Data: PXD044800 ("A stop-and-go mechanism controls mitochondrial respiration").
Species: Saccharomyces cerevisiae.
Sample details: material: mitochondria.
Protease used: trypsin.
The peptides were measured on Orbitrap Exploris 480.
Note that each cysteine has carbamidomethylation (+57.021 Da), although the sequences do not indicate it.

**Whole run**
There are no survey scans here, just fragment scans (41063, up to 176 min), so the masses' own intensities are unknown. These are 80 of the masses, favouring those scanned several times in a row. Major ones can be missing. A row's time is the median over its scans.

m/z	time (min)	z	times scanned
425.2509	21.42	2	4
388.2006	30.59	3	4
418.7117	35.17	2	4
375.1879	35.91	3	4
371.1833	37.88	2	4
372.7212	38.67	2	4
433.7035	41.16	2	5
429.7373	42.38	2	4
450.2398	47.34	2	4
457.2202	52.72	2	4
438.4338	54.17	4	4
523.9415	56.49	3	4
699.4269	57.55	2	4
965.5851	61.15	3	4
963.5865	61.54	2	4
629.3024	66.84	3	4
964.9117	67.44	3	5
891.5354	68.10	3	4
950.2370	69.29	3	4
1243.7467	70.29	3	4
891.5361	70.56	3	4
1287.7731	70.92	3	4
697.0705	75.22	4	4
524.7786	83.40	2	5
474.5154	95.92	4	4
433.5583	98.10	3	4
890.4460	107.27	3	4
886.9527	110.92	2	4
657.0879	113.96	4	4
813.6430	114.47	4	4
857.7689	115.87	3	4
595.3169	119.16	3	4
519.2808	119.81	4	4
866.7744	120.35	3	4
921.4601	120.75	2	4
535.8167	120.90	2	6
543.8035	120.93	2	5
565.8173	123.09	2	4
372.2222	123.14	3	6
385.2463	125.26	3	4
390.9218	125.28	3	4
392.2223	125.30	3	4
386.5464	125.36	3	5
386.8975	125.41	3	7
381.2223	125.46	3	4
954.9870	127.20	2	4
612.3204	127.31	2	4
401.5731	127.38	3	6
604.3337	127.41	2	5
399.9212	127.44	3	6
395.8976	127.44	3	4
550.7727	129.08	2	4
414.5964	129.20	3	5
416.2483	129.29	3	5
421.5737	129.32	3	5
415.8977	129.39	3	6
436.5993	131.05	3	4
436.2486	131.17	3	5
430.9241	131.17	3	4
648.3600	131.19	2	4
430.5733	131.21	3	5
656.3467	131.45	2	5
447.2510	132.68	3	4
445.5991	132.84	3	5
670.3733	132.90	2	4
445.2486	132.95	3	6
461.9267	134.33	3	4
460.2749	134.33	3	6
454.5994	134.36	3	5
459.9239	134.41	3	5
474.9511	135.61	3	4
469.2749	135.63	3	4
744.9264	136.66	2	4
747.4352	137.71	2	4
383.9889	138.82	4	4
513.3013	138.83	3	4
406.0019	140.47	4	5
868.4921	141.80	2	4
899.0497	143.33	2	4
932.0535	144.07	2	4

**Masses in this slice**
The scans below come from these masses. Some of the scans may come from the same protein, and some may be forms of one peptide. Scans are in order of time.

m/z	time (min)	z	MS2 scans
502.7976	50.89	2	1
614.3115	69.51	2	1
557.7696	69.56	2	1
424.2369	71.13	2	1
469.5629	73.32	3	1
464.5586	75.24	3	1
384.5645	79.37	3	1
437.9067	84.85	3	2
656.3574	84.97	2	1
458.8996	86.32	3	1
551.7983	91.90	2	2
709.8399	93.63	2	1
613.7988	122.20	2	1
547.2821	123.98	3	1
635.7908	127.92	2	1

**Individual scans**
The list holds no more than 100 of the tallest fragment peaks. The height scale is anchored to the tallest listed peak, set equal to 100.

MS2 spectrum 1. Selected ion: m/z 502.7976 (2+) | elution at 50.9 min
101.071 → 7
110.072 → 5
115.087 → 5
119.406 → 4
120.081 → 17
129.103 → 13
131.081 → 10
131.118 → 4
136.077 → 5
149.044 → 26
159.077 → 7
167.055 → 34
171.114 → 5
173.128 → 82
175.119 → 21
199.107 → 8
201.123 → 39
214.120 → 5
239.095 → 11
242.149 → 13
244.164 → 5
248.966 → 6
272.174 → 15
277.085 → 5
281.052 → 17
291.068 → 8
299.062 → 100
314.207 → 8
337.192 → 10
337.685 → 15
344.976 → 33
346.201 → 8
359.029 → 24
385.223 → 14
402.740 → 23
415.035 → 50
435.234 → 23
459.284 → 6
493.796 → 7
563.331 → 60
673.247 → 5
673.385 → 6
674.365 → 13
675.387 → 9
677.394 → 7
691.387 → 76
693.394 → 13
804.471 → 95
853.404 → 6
Fragment assignments: 101.071 imm(Q), 136.077 imm(Y), 173.128 a2, 175.119 y1, 201.123 b2, 242.149 int IQ, 272.174 y2, 314.207 b3, 337.685 y5-NH3++, 346.201 y5++, 402.740 y6++, 435.234 y3, 459.284 y7++, 493.796 precursor-H2O++, 563.331 y4, 674.365 y5-NH3, 691.387 y5, 804.471 y6
Best match: SIIQKYPR
Match probability: 99%

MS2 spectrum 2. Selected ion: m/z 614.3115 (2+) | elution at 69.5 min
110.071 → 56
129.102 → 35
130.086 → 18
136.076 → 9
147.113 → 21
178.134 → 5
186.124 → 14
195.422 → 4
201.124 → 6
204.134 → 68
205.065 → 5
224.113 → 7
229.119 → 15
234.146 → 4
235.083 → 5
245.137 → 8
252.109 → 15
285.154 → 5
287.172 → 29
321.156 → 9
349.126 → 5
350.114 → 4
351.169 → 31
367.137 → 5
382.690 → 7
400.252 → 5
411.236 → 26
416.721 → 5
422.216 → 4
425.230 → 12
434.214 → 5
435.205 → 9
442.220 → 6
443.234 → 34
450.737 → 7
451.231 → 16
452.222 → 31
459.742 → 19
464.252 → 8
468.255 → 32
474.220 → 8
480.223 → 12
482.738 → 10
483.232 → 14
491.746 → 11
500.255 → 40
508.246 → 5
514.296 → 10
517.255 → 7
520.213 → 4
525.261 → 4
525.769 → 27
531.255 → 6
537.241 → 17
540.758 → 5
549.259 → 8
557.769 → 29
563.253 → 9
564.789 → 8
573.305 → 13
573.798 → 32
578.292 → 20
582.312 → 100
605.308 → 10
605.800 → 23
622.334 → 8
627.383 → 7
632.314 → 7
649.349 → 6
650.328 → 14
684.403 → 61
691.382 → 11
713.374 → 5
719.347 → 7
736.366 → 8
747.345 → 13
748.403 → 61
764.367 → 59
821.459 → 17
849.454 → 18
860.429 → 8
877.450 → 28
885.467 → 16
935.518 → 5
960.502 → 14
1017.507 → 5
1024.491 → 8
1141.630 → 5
Fragment assignments: 110.071 imm(H), 129.102 y1-H2O, 130.086 y1-NH3, 147.113 y1, 186.124 y2-H2O, 201.124 a2, 204.134 y2, 205.065 int M(ox)G, 224.113 int NH-CO, 229.119 b2, 252.109 int NH, 285.154 int GLN, 287.172 y3-CH4SO, 351.169 y3, 367.137 int DNH, 382.690 b7++, 400.252 y4-CH4SO, 411.236 y8-CH4SO++, 422.216 int NHGL, 443.234 y8++, 452.222 a4, 464.252 y4, 468.255 y9-CH4SO++, 480.223 b4, 491.746 y9-NH3++, 500.255 y9++, 514.296 y5-CH4SO, 520.213 b5-NH3, 525.769 y10-CH4SO++, 537.241 b5, 549.259 y10-NH3++, 557.769 y10++, 578.292 y5, 582.312 precursor-CH4SO++, 605.308 precursor-H2O++, 605.800 precursor-NH3++, 622.334 a6, 627.383 y6-CH4SO, 632.314 b6-H2O, 650.328 b6, 684.403 y7-CH4SO, 691.382 y6, 747.345 b7-NH3, 748.403 y7, 764.367 b7, 821.459 y8-CH4SO, 849.454 a8, 860.429 b8-NH3, 877.450 b8, 885.467 y8, 1017.507 b10-CH4SO, 1024.491 b9
Best match: LDNHGLNIM(ox)GK
Match probability: 99%

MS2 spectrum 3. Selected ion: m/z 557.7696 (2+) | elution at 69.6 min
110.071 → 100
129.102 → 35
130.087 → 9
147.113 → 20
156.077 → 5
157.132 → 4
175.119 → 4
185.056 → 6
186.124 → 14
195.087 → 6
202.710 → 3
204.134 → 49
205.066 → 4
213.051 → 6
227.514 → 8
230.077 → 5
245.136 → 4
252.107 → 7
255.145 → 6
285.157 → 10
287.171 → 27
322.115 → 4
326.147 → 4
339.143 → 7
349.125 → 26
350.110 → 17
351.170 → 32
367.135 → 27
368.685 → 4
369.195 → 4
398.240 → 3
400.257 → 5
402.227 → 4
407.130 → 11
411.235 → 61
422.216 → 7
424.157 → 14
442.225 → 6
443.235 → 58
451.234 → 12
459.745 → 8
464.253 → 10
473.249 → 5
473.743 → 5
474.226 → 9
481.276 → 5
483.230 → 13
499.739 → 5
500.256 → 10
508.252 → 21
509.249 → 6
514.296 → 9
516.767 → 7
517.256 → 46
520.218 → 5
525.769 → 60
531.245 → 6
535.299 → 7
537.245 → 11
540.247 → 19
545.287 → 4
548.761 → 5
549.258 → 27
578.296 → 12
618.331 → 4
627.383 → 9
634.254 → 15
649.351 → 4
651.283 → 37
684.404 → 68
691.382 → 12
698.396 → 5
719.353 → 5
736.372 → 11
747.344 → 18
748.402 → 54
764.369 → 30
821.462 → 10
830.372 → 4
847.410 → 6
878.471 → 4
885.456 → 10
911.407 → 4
Against scan 2, the neutral mass is about 113.08 Da lighter. Shared peaks include that scan's y3, y4, y5, y6, y7, y8, y8++ and y9++. Shifted by that mass, divided by the ion's charge: that scan's b4 to 367.135 (b3 here), b5 to 424.157 (b4 here), b6 to 537.245 (b5 here), b7 to 651.283 (b6 here), b7++ to 326.147 (b6++ here).
Fragment assignments: 110.071 imm(H), 129.102 y1-H2O, 130.087 y1-NH3, 147.113 y1, 186.124 y2-H2O, 195.087 int HG, 204.134 y2, 205.066 int M(ox)G, 213.051 b2-NH3, 230.077 b2, 252.107 int NH, 285.157 int GLN, 287.171 y3-CH4SO, 326.147 b6++, 339.143 a3, 349.125 b3-H2O, 350.110 b3-NH3, 351.170 y3, 367.135 b3, 398.240 int GLNI, 400.257 y4-CH4SO, 407.130 b4-NH3, 411.235 y8-CH4SO++, 422.216 int NHGL, 424.157 b4, 443.235 y8++, 464.253 y4, 500.256 y9++, 509.249 a5, 514.296 y5-CH4SO, 520.218 b5-NH3, 525.769 precursor-CH4SO++, 537.245 b5, 548.761 precursor-H2O++, 549.258 precursor-NH3++, 578.296 y5, 627.383 y6-CH4SO, 634.254 b6-NH3, 651.283 b6, 684.404 y7-CH4SO, 691.382 y6, 736.372 a7, 747.344 b7-NH3, 748.402 y7, 764.369 b7, 821.462 y8-CH4SO, 847.410 b8-CH4SO, 885.456 y8, 911.407 b8
Best match: DNHGLNIM(ox)GK
Match probability: 99%

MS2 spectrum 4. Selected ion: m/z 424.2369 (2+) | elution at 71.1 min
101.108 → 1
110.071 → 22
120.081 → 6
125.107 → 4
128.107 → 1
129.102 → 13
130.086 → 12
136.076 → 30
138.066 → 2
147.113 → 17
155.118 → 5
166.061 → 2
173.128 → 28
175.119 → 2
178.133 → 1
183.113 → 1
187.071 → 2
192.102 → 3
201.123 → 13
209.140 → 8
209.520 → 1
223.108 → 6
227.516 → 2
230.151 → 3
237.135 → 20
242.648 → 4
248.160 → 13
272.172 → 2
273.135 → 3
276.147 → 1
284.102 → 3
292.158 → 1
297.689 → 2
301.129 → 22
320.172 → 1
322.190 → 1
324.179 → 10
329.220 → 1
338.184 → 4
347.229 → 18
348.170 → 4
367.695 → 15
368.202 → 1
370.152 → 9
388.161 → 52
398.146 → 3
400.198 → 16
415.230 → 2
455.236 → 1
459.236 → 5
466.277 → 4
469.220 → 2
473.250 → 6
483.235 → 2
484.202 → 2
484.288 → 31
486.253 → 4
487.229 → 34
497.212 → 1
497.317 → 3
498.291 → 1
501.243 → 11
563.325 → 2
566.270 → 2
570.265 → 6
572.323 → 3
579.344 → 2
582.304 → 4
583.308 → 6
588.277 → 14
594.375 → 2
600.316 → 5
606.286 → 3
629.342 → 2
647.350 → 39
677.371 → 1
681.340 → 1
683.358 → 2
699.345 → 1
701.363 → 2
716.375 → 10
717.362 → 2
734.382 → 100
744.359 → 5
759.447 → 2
Fragment assignments: 101.108 imm(K), 110.071 imm(H), 129.102 y1-H2O, 130.086 y1-NH3, 136.076 imm(Y), 147.113 y1, 173.128 a2, 183.113 b2-H2O, 201.123 b2, 209.140 int HV-CO, 230.151 y2-H2O, 237.135 int HV, 242.648 y4++, 248.160 y2, 273.135 int YH-CO, 301.129 int YH, 320.172 int HVT-H2O, 324.179 y5++, 329.220 y3-H2O, 338.184 int HVT, 347.229 y3, 367.695 y6++, 370.152 int SYH-H2O, 388.161 int SYH, 400.198 int YHV, 415.230 precursor-H2O++, 466.277 y4-H2O, 473.250 a4, 483.235 b4-H2O, 484.288 y4, 487.229 int SYHV, 501.243 b4, 572.323 a5, 582.304 b5-H2O, 600.316 b5, 629.342 y5-H2O, 647.350 y5, 683.358 b6-H2O, 701.363 b6, 716.375 y6-H2O, 717.362 y6-NH3, 734.382 y6
Best match: LSYHVTK
Match probability: 99%

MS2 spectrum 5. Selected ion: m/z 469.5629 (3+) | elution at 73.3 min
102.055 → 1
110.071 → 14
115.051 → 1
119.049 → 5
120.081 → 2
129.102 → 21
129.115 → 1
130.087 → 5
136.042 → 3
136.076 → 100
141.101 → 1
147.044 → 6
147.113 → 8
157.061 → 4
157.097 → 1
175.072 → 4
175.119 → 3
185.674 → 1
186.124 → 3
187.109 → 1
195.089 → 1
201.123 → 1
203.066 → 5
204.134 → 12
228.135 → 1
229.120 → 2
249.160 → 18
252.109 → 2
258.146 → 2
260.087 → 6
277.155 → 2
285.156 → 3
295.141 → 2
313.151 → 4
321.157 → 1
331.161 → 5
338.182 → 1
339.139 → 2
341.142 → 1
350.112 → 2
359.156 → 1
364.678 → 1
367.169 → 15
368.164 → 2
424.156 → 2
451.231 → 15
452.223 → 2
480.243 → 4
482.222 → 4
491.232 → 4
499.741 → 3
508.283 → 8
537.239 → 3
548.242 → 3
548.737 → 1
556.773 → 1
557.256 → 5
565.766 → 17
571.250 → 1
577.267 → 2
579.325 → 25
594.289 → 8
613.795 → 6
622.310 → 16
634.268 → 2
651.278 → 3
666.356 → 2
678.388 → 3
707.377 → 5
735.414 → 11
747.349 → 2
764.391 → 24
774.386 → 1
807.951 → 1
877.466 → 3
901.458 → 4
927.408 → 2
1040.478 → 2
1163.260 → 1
Fragment assignments: 110.071 imm(H), 129.102 y1-H2O, 130.087 y1-NH3, 136.076 imm(Y), 147.113 y1, 186.124 y2-H2O, 187.109 y2-NH3, 195.089 int HG, 201.123 int LD-CO, 204.134 y2, 228.135 int LN, 229.120 int LD, 249.160 a2, 252.109 int NH, 277.155 b2, 285.156 int GLN, 367.169 y3, 424.156 int DNHG, 451.231 y8++, 480.243 y4, 499.741 y9-NH3++, 557.256 y10-NH3++, 565.766 y10++, 577.267 y5-NH3, 594.289 y5, 613.795 y11-NH3++, 622.310 y11++, 707.377 y6, 764.391 y7, 901.458 y8
Best match: YLDNHGLNIM(diox)GK
Match probability: 90%

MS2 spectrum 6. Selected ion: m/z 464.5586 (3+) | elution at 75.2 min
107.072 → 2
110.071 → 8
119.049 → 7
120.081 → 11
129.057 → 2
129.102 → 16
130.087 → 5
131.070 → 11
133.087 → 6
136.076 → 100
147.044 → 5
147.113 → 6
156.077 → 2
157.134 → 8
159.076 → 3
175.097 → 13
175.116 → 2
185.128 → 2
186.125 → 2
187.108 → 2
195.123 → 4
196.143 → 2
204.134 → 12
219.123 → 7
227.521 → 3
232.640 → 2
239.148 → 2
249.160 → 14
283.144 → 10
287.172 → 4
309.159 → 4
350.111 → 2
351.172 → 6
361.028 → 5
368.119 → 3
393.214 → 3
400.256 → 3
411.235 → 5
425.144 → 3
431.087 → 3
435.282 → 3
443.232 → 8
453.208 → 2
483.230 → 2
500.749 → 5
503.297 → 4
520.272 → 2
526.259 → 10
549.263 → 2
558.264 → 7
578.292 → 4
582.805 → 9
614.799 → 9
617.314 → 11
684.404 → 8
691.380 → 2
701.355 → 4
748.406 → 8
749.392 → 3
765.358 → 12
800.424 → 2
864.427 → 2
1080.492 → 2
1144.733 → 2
Against scan 2, the neutral mass is about 164.05 Da heavier. Shared peaks include that scan's y1, y2, y3, y5, y6, y7 and y8++.
Fragment assignments: 110.071 imm(H), 129.102 y1-H2O, 130.087 y1-NH3, 136.076 imm(Y), 147.113 y1, 186.125 y2-H2O, 187.108 y2-NH3, 204.134 y2, 249.160 a2, 287.172 y3-CH4SO, 351.172 y3, 368.119 int DN(deam)H, 400.256 y4-CH4SO, 411.235 y8-CH4SO++, 425.144 int DN(deam)HG, 443.232 y8++, 500.749 y9++, 526.259 y10-CH4SO++, 549.263 y10-H2O++, 558.264 y10++, 578.292 y5, 582.805 y11-CH4SO++, 614.799 y11++, 684.404 y7-CH4SO, 691.380 y6, 748.406 y7
Best match: YLDN(deam)HGLNIM(ox)GK
Match probability: 99%

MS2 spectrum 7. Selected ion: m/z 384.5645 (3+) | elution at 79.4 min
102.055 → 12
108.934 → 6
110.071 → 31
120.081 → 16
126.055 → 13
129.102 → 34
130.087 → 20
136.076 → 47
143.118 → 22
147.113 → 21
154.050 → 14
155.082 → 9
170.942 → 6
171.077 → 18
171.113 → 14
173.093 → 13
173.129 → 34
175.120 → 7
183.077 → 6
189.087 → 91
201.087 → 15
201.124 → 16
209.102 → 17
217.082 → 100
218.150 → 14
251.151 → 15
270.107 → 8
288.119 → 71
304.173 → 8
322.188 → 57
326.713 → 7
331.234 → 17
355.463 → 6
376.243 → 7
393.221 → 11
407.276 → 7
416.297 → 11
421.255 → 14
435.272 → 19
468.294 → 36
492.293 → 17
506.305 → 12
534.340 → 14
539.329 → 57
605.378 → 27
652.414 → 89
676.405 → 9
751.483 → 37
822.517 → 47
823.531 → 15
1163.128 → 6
Fragment assignments: 102.055 imm(E), 110.071 imm(H), 129.102 y1-H2O, 130.087 y1-NH3, 147.113 y1, 173.129 a2, 201.124 b2, 218.150 y2, 270.107 int SEA-H2O, 288.119 int SEA, 322.188 int LAH, 326.713 y6++, 331.234 y3, 376.243 y7++, 421.255 int VLAH, 435.272 int LAHI, 468.294 y4, 539.329 y5, 652.414 y6, 751.483 y7, 822.517 y8
Best match: ISEAVLAHIAK
Match probability: 99%

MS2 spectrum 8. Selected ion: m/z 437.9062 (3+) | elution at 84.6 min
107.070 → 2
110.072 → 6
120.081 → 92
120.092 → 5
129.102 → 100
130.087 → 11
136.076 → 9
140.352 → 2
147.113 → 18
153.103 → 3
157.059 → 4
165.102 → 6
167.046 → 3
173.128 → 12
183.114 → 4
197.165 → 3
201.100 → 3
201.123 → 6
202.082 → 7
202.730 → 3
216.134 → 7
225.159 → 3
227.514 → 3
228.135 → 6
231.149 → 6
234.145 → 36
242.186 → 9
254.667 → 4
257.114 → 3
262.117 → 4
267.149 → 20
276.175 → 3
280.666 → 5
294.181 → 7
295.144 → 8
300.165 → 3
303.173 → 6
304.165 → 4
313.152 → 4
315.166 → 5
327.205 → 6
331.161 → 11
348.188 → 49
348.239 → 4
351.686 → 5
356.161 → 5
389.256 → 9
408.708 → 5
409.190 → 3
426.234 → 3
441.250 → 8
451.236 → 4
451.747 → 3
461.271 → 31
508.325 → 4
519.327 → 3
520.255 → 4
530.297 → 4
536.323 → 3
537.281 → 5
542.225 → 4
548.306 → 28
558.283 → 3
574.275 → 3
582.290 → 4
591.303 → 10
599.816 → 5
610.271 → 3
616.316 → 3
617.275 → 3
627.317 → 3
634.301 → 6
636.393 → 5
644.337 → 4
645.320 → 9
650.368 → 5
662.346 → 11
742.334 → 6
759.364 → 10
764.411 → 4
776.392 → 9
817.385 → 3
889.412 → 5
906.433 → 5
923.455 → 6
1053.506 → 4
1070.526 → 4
Fragment assignments: 120.081 imm(F), 129.102 y1-H2O, 130.087 y1-NH3, 147.113 y1, 173.128 int SL-CO, 183.114 int SL-H2O, 201.123 int SL, 202.082 int NS, 216.134 y2-H2O, 225.159 b2-NH3, 228.135 int LN, 234.145 y2, 242.186 b2, 262.117 int FN, 267.149 int FF-CO, 295.144 int FF, 315.166 int NSL, 331.161 y3-NH3, 348.188 y3, 389.256 b3, 409.190 int FFN, 461.271 y4, 508.325 a4, 530.297 y5-H2O, 536.323 b4, 537.281 int KFFN, 548.306 y5, 591.303 y10-NH3++, 599.816 y10++, 644.337 y6-H2O, 645.320 y6-NH3, 650.368 b5, 662.346 y6, 759.364 y7-NH3, 764.411 b6, 776.392 y7, 906.433 y8-NH3, 923.455 y8, 1053.506 y9-NH3, 1070.526 y9
Best match: LKFFNNSLNSK
Match probability: 99%

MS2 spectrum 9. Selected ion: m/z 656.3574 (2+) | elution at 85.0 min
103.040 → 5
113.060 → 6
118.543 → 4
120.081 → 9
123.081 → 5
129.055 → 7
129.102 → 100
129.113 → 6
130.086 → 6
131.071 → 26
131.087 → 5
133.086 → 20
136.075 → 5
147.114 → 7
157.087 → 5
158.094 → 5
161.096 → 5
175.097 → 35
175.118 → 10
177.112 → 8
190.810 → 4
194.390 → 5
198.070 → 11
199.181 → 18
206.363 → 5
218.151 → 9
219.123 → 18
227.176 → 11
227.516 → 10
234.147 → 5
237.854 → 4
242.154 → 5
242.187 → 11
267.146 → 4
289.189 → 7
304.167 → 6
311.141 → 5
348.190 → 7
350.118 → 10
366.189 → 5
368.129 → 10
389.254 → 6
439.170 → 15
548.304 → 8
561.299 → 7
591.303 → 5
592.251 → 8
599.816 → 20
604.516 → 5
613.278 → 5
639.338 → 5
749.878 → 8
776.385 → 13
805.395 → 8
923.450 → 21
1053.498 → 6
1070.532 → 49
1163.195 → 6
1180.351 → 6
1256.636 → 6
Same neutral mass as scan 8, at another charge and at about the same time. Shared peaks include that scan's y1, y2, y3, y5, y7, y8, y9 and y10++.
Fragment assignments: 120.081 imm(F), 129.102 y1-H2O, 130.086 y1-NH3, 147.114 y1, 234.147 y2, 242.187 b2, 348.190 y3, 389.254 b3, 548.304 y5, 591.303 y10-NH3++, 599.816 y10++, 776.385 y7, 923.450 y8, 1053.498 y9-NH3, 1070.532 y9
Best match: LKFFNNSLNSK
Match probability: 99%

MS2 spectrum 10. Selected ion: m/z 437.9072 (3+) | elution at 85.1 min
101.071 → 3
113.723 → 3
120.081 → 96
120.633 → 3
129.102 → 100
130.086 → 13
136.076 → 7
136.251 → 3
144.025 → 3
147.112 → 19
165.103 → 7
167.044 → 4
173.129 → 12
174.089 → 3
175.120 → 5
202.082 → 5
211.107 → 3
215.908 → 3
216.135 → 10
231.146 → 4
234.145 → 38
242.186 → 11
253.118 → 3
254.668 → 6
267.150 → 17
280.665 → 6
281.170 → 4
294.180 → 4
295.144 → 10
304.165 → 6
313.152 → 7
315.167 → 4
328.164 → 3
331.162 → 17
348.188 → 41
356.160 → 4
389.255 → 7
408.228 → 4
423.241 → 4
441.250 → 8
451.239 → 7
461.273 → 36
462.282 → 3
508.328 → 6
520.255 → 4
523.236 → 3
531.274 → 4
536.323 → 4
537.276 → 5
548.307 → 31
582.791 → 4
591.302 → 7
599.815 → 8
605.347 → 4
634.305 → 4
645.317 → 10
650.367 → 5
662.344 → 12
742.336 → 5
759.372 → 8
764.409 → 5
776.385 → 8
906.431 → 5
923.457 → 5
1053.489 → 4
Same neutral mass as scan 9, in a different charge state and at about the same time. Recurring here: that scan's b3, y1, y2, y3, y5, y7, y8 and y10++.
Fragment assignments: 120.081 imm(F), 129.102 y1-H2O, 130.086 y1-NH3, 147.112 y1, 174.089 int NS-CO, 202.082 int NS, 216.135 y2-H2O, 234.145 y2, 242.186 b2, 267.150 int FF-CO, 295.144 int FF, 315.167 int NSL, 331.162 y3-NH3, 348.188 y3, 389.255 b3, 423.241 int KFF, 461.273 y4, 508.328 a4, 531.274 y5-NH3, 536.323 b4, 548.307 y5, 591.302 y10-NH3++, 599.815 y10++, 645.317 y6-NH3, 650.367 b5, 662.344 y6, 764.409 b6, 776.385 y7, 906.431 y8-NH3, 923.457 y8
Best match: LKFFNNSLNSK
Match probability: 99%

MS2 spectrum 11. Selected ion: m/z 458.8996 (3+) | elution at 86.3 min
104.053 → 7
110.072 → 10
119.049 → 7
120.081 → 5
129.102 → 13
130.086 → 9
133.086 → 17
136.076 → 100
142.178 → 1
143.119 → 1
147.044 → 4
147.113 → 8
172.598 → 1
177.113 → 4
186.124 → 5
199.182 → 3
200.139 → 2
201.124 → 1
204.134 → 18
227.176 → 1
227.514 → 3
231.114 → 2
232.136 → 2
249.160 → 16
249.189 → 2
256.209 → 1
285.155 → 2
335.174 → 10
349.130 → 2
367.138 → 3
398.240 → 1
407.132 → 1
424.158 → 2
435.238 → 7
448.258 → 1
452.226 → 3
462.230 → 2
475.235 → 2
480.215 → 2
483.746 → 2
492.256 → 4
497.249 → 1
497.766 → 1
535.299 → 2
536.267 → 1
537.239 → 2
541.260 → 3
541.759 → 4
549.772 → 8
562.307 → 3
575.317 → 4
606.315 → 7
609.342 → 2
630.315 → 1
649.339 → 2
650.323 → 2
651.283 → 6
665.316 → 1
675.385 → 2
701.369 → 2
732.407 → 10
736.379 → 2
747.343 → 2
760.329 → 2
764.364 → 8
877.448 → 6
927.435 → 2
Against scan 5, the neutral mass is about 31.99 Da lighter. The peaks in common include that scan's y1 and y2. Moved by the same mass: scan 5's y3 to 335.174, y4 to 448.258, y5 to 562.307, y6 to 675.385, y7 to 732.407.
Fragment assignments: 104.053 imm(M), 110.072 imm(H), 129.102 y1-H2O, 130.086 y1-NH3, 136.076 imm(Y), 147.113 y1, 186.124 y2-H2O, 204.134 y2, 249.160 a2, 285.155 int GLN, 335.174 y3, 367.138 int DNH, 398.240 int GLNI, 424.158 int DNHG, 435.238 y8++, 448.258 y4, 483.746 y9-NH3++, 492.256 y9++, 541.260 y10-NH3++, 549.772 y10++, 562.307 y5, 606.315 y11++, 675.385 y6, 732.407 y7, 927.435 b8
Best match: YLDNHGLNIMGK
Match probability: 99%

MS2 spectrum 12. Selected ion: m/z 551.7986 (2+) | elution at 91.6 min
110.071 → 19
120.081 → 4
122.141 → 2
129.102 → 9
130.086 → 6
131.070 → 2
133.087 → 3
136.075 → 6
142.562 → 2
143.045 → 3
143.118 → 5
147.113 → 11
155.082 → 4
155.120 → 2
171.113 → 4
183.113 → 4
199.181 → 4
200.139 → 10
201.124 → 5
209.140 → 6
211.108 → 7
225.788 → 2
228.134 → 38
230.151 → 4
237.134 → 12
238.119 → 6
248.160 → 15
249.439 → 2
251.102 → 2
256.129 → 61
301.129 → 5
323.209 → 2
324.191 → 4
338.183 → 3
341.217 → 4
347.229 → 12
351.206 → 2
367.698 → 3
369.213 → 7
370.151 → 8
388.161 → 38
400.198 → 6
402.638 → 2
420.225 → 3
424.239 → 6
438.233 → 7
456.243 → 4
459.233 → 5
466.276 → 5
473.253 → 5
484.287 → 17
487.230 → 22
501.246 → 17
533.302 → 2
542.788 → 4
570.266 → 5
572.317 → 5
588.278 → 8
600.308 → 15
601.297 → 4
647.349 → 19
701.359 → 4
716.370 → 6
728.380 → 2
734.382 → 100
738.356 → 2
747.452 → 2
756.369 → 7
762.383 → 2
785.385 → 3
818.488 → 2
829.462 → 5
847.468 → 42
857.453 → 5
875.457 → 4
Relative to scan 4, the neutral mass is about 255.12 Da heavier. The peaks in common include that scan's y1, y2, y3, y4, y5, y6 and y6++. Moved by the same mass: scan 4's b2 to 456.243 (b4 here), b4 to 756.369 (b6 here).
Fragment assignments: 110.071 imm(H), 129.102 y1-H2O, 130.086 y1-NH3, 136.075 imm(Y), 143.045 b1, 147.113 y1, 183.113 int LS-H2O, 201.124 int LS, 209.140 int HV-CO, 228.134 a2, 230.151 y2-H2O, 237.134 int HV, 238.119 b2-H2O, 248.160 y2, 251.102 int SY, 256.129 b2, 301.129 int YH, 338.183 int HVT, 341.217 a3, 347.229 y3, 351.206 b3-H2O, 367.698 y6++, 369.213 b3, 370.151 int SYH-H2O, 388.161 int SYH, 400.198 int YHV, 424.239 y7++, 438.233 b4-H2O, 456.243 b4, 466.276 y4-H2O, 484.287 y4, 487.230 int SYHV, 501.246 int LSYH, 542.788 precursor-H2O++, 601.297 b5-H2O, 647.349 y5, 716.370 y6-H2O, 734.382 y6, 738.356 b6-H2O, 756.369 b6, 829.462 y7-H2O, 847.468 y7
Best match: (fo)-NLLSYHVTK
Match probability: 90%

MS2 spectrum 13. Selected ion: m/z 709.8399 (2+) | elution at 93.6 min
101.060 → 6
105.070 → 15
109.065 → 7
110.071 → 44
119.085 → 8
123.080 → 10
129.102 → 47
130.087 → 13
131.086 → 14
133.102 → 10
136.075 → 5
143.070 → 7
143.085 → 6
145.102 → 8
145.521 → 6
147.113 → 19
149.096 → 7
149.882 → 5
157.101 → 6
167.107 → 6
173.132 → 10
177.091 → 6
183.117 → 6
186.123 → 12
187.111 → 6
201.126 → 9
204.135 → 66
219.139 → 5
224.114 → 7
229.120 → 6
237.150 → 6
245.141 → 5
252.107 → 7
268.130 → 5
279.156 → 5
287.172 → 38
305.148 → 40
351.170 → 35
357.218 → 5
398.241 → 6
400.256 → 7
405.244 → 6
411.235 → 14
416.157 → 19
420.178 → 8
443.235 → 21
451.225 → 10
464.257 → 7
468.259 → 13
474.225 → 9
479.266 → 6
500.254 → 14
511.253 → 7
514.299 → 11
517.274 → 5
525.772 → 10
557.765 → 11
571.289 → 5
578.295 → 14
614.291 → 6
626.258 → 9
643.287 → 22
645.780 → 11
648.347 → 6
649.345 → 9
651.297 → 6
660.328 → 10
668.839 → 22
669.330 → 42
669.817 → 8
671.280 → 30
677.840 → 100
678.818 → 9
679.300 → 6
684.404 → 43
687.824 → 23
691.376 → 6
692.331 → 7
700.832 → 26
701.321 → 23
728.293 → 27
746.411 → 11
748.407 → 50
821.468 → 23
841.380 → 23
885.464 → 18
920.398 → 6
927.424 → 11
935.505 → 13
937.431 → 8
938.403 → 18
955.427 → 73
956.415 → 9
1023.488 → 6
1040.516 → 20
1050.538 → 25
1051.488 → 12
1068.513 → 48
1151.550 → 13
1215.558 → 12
Relative to scan 6, this peptide measures about 27.01 Da heavier. Recurring here: scan 6's y1, y2, y3, y5, y6, y7 and y8++.
Fragment assignments: 110.071 imm(H), 129.102 y1-H2O, 130.087 y1-NH3, 136.075 imm(Y), 147.113 y1, 186.123 y2-H2O, 187.111 y2-NH3, 201.126 int LD-CO, 204.135 y2, 224.114 int NH-CO, 229.120 int LD, 252.107 int NH, 287.172 y3-CH4SO, 305.148 b2, 351.170 y3, 398.241 int GLNI, 400.256 y4-CH4SO, 411.235 y8-CH4SO++, 420.178 b3, 443.235 y8++, 464.257 y4, 468.259 y9-CH4SO++, 500.254 y9++, 514.299 y5-CH4SO, 525.772 y10-CH4SO++, 557.765 y10++, 578.295 y5, 643.287 a5, 671.280 b5, 677.840 precursor-CH4SO++, 684.404 y7-CH4SO, 691.376 y6, 700.832 precursor-H2O++, 701.321 precursor-NH3++, 728.293 b6, 748.407 y7, 821.468 y8-CH4SO, 841.380 b7, 885.464 y8, 935.505 y9-CH4SO, 937.431 b8-H2O, 938.403 b8-NH3, 955.427 b8, 1040.516 a9, 1050.538 y10-CH4SO, 1051.488 b9-NH3, 1068.513 b9, 1151.550 b10-CH4SO, 1215.558 b10
Best match: (fo)-YLDNHGLNIM(ox)GK
Match probability: 75%

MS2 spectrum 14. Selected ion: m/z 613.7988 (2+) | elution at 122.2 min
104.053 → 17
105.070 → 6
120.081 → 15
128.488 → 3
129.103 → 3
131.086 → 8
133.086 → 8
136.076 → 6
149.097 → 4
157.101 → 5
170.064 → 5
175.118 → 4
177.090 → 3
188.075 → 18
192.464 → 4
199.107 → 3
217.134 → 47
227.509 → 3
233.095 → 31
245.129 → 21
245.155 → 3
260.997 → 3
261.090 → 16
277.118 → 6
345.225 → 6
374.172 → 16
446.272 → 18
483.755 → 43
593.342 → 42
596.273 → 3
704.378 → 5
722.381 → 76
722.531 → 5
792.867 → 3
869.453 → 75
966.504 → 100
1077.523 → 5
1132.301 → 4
Fragment assignments: 104.053 imm(M), 120.081 imm(F), 175.118 y1, 217.134 int PF-CO, 233.095 a2, 245.129 int PF, 261.090 b2, 277.118 int FE, 345.225 y3, 374.172 int EPF, 446.272 y4, 483.755 y8++, 593.342 y5, 704.378 y6-H2O, 722.381 y6, 869.453 y7, 966.504 y8, 1077.523 y9-H2O
Best match: MEPFEFTLGR
Match probability: 99%

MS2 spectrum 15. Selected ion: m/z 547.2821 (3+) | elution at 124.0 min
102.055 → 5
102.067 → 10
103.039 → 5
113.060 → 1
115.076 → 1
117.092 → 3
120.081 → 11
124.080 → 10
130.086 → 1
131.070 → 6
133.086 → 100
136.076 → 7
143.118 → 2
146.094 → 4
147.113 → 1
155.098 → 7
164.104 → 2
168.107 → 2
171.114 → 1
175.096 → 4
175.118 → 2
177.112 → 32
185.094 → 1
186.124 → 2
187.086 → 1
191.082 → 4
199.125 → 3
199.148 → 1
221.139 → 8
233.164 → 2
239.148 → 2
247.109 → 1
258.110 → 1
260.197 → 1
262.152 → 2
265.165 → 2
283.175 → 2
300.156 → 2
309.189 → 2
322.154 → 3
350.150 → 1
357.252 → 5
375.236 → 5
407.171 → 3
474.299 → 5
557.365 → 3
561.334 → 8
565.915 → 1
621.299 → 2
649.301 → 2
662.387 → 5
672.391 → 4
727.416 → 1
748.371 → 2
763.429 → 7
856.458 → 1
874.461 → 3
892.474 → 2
Fragment assignments: 102.055 imm(E), 136.076 imm(Y), 175.118 y1, 262.152 y2, 322.154 a2, 350.150 b2, 375.236 y3, 407.171 b3, 474.299 y4, 561.334 y5, 621.299 a5, 649.301 b5, 662.387 y6, 748.371 b6, 763.429 y7, 874.461 y8-H2O, 892.474 y8
Best match: YWGIEVETTSVLSR
Match probability: 99%

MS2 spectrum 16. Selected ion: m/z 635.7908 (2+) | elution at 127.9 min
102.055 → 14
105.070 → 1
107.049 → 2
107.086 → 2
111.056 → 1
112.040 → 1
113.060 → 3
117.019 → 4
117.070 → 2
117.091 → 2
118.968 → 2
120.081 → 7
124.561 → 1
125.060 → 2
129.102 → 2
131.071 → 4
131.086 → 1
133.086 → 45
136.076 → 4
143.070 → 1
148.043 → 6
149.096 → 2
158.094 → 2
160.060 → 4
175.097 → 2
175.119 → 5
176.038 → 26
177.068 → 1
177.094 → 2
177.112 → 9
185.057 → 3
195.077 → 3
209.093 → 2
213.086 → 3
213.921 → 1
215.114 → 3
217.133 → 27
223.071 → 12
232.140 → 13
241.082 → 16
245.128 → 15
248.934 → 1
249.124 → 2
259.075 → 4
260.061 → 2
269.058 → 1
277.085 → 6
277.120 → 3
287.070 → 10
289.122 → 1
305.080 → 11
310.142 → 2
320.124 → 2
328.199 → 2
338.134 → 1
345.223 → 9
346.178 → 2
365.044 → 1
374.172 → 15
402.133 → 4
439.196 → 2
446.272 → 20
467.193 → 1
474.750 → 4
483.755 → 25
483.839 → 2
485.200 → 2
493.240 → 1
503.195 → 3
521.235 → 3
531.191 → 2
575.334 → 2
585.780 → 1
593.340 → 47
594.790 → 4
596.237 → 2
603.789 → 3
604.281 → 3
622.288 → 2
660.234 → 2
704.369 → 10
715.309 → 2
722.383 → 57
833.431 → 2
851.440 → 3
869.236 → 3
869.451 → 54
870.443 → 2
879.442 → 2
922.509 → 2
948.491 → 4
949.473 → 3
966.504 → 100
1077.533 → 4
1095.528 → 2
Relative to scan 14, the neutral mass is about 43.98 Da heavier. The peaks in common include scan 14's y1, y3, y4, y5, y6, y7, y8 and y8++. Moved by the same mass: scan 14's b2 to 305.080.
Fragment assignments: 102.055 imm(E), 120.081 imm(F), 148.043 a1, 158.094 y1-NH3, 175.119 y1, 176.038 b1, 215.114 y2-NH3, 217.133 int PF-CO, 232.140 y2, 241.082 b2-CH4SO, 245.128 int PF, 249.124 int FT, 277.085 a2, 277.120 int FE, 287.070 b2-H2O, 305.080 b2, 328.199 y3-NH3, 338.134 b3-CH4SO, 345.223 y3, 374.172 int EPF, 402.133 b3, 446.272 y4, 474.750 y8-H2O++, 483.755 y8++, 485.200 b4-CH4SO, 531.191 b4-H2O, 575.334 y5-H2O, 593.340 y5, 603.789 precursor-CH4SO++, 622.288 int PFEFT, 660.234 b5-H2O, 704.369 y6-H2O, 722.383 y6, 851.440 y7-H2O, 869.451 y7, 948.491 y8-H2O, 949.473 y8-NH3, 966.504 y8, 1077.533 y9-H2O
Best match: (fo)-M(ox)EPFEFTLGR
Match probability: 90%

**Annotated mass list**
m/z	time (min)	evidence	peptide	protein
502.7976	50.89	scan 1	SIIQKYPR	MRPL3
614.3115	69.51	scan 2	LDNHGLNIM(ox)GK	MRPL3
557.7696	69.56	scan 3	DNHGLNIM(ox)GK	MRPL3
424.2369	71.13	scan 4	LSYHVTK	MRPL3
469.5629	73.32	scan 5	YLDNHGLNIM(diox)GK	MRPL3
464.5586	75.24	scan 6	YLDN(deam)HGLNIM(ox)GK	MRPL3
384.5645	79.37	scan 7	ISEAVLAHIAK	MRPL3
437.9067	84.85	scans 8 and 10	LKFFNNSLNSK	MRPL3
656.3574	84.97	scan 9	LKFFNNSLNSK	MRPL3
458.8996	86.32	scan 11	YLDNHGLNIMGK	MRPL3
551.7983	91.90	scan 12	(fo)-NLLSYHVTK	MRPL3
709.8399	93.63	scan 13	(fo)-YLDNHGLNIM(ox)GK (uncertain)	MRPL3, if the peptide is right
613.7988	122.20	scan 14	MEPFEFTLGR	MRPL3
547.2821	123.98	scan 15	YWGIEVETTSVLSR	MRPL3
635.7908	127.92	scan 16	(fo)-M(ox)EPFEFTLGR	MRPL3

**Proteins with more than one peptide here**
- Scans 1, 2, 3, 4, 5, 6, 7, 8, 9, 10, 11, 12, 14, 15 and 16: 10 peptides of Large ribosomal subunit protein mL44 (MRPL3, P36516). These scans cover residues 149-177, 191-215 and 219-239 of its 390 residues. Scan 13 may belong here too.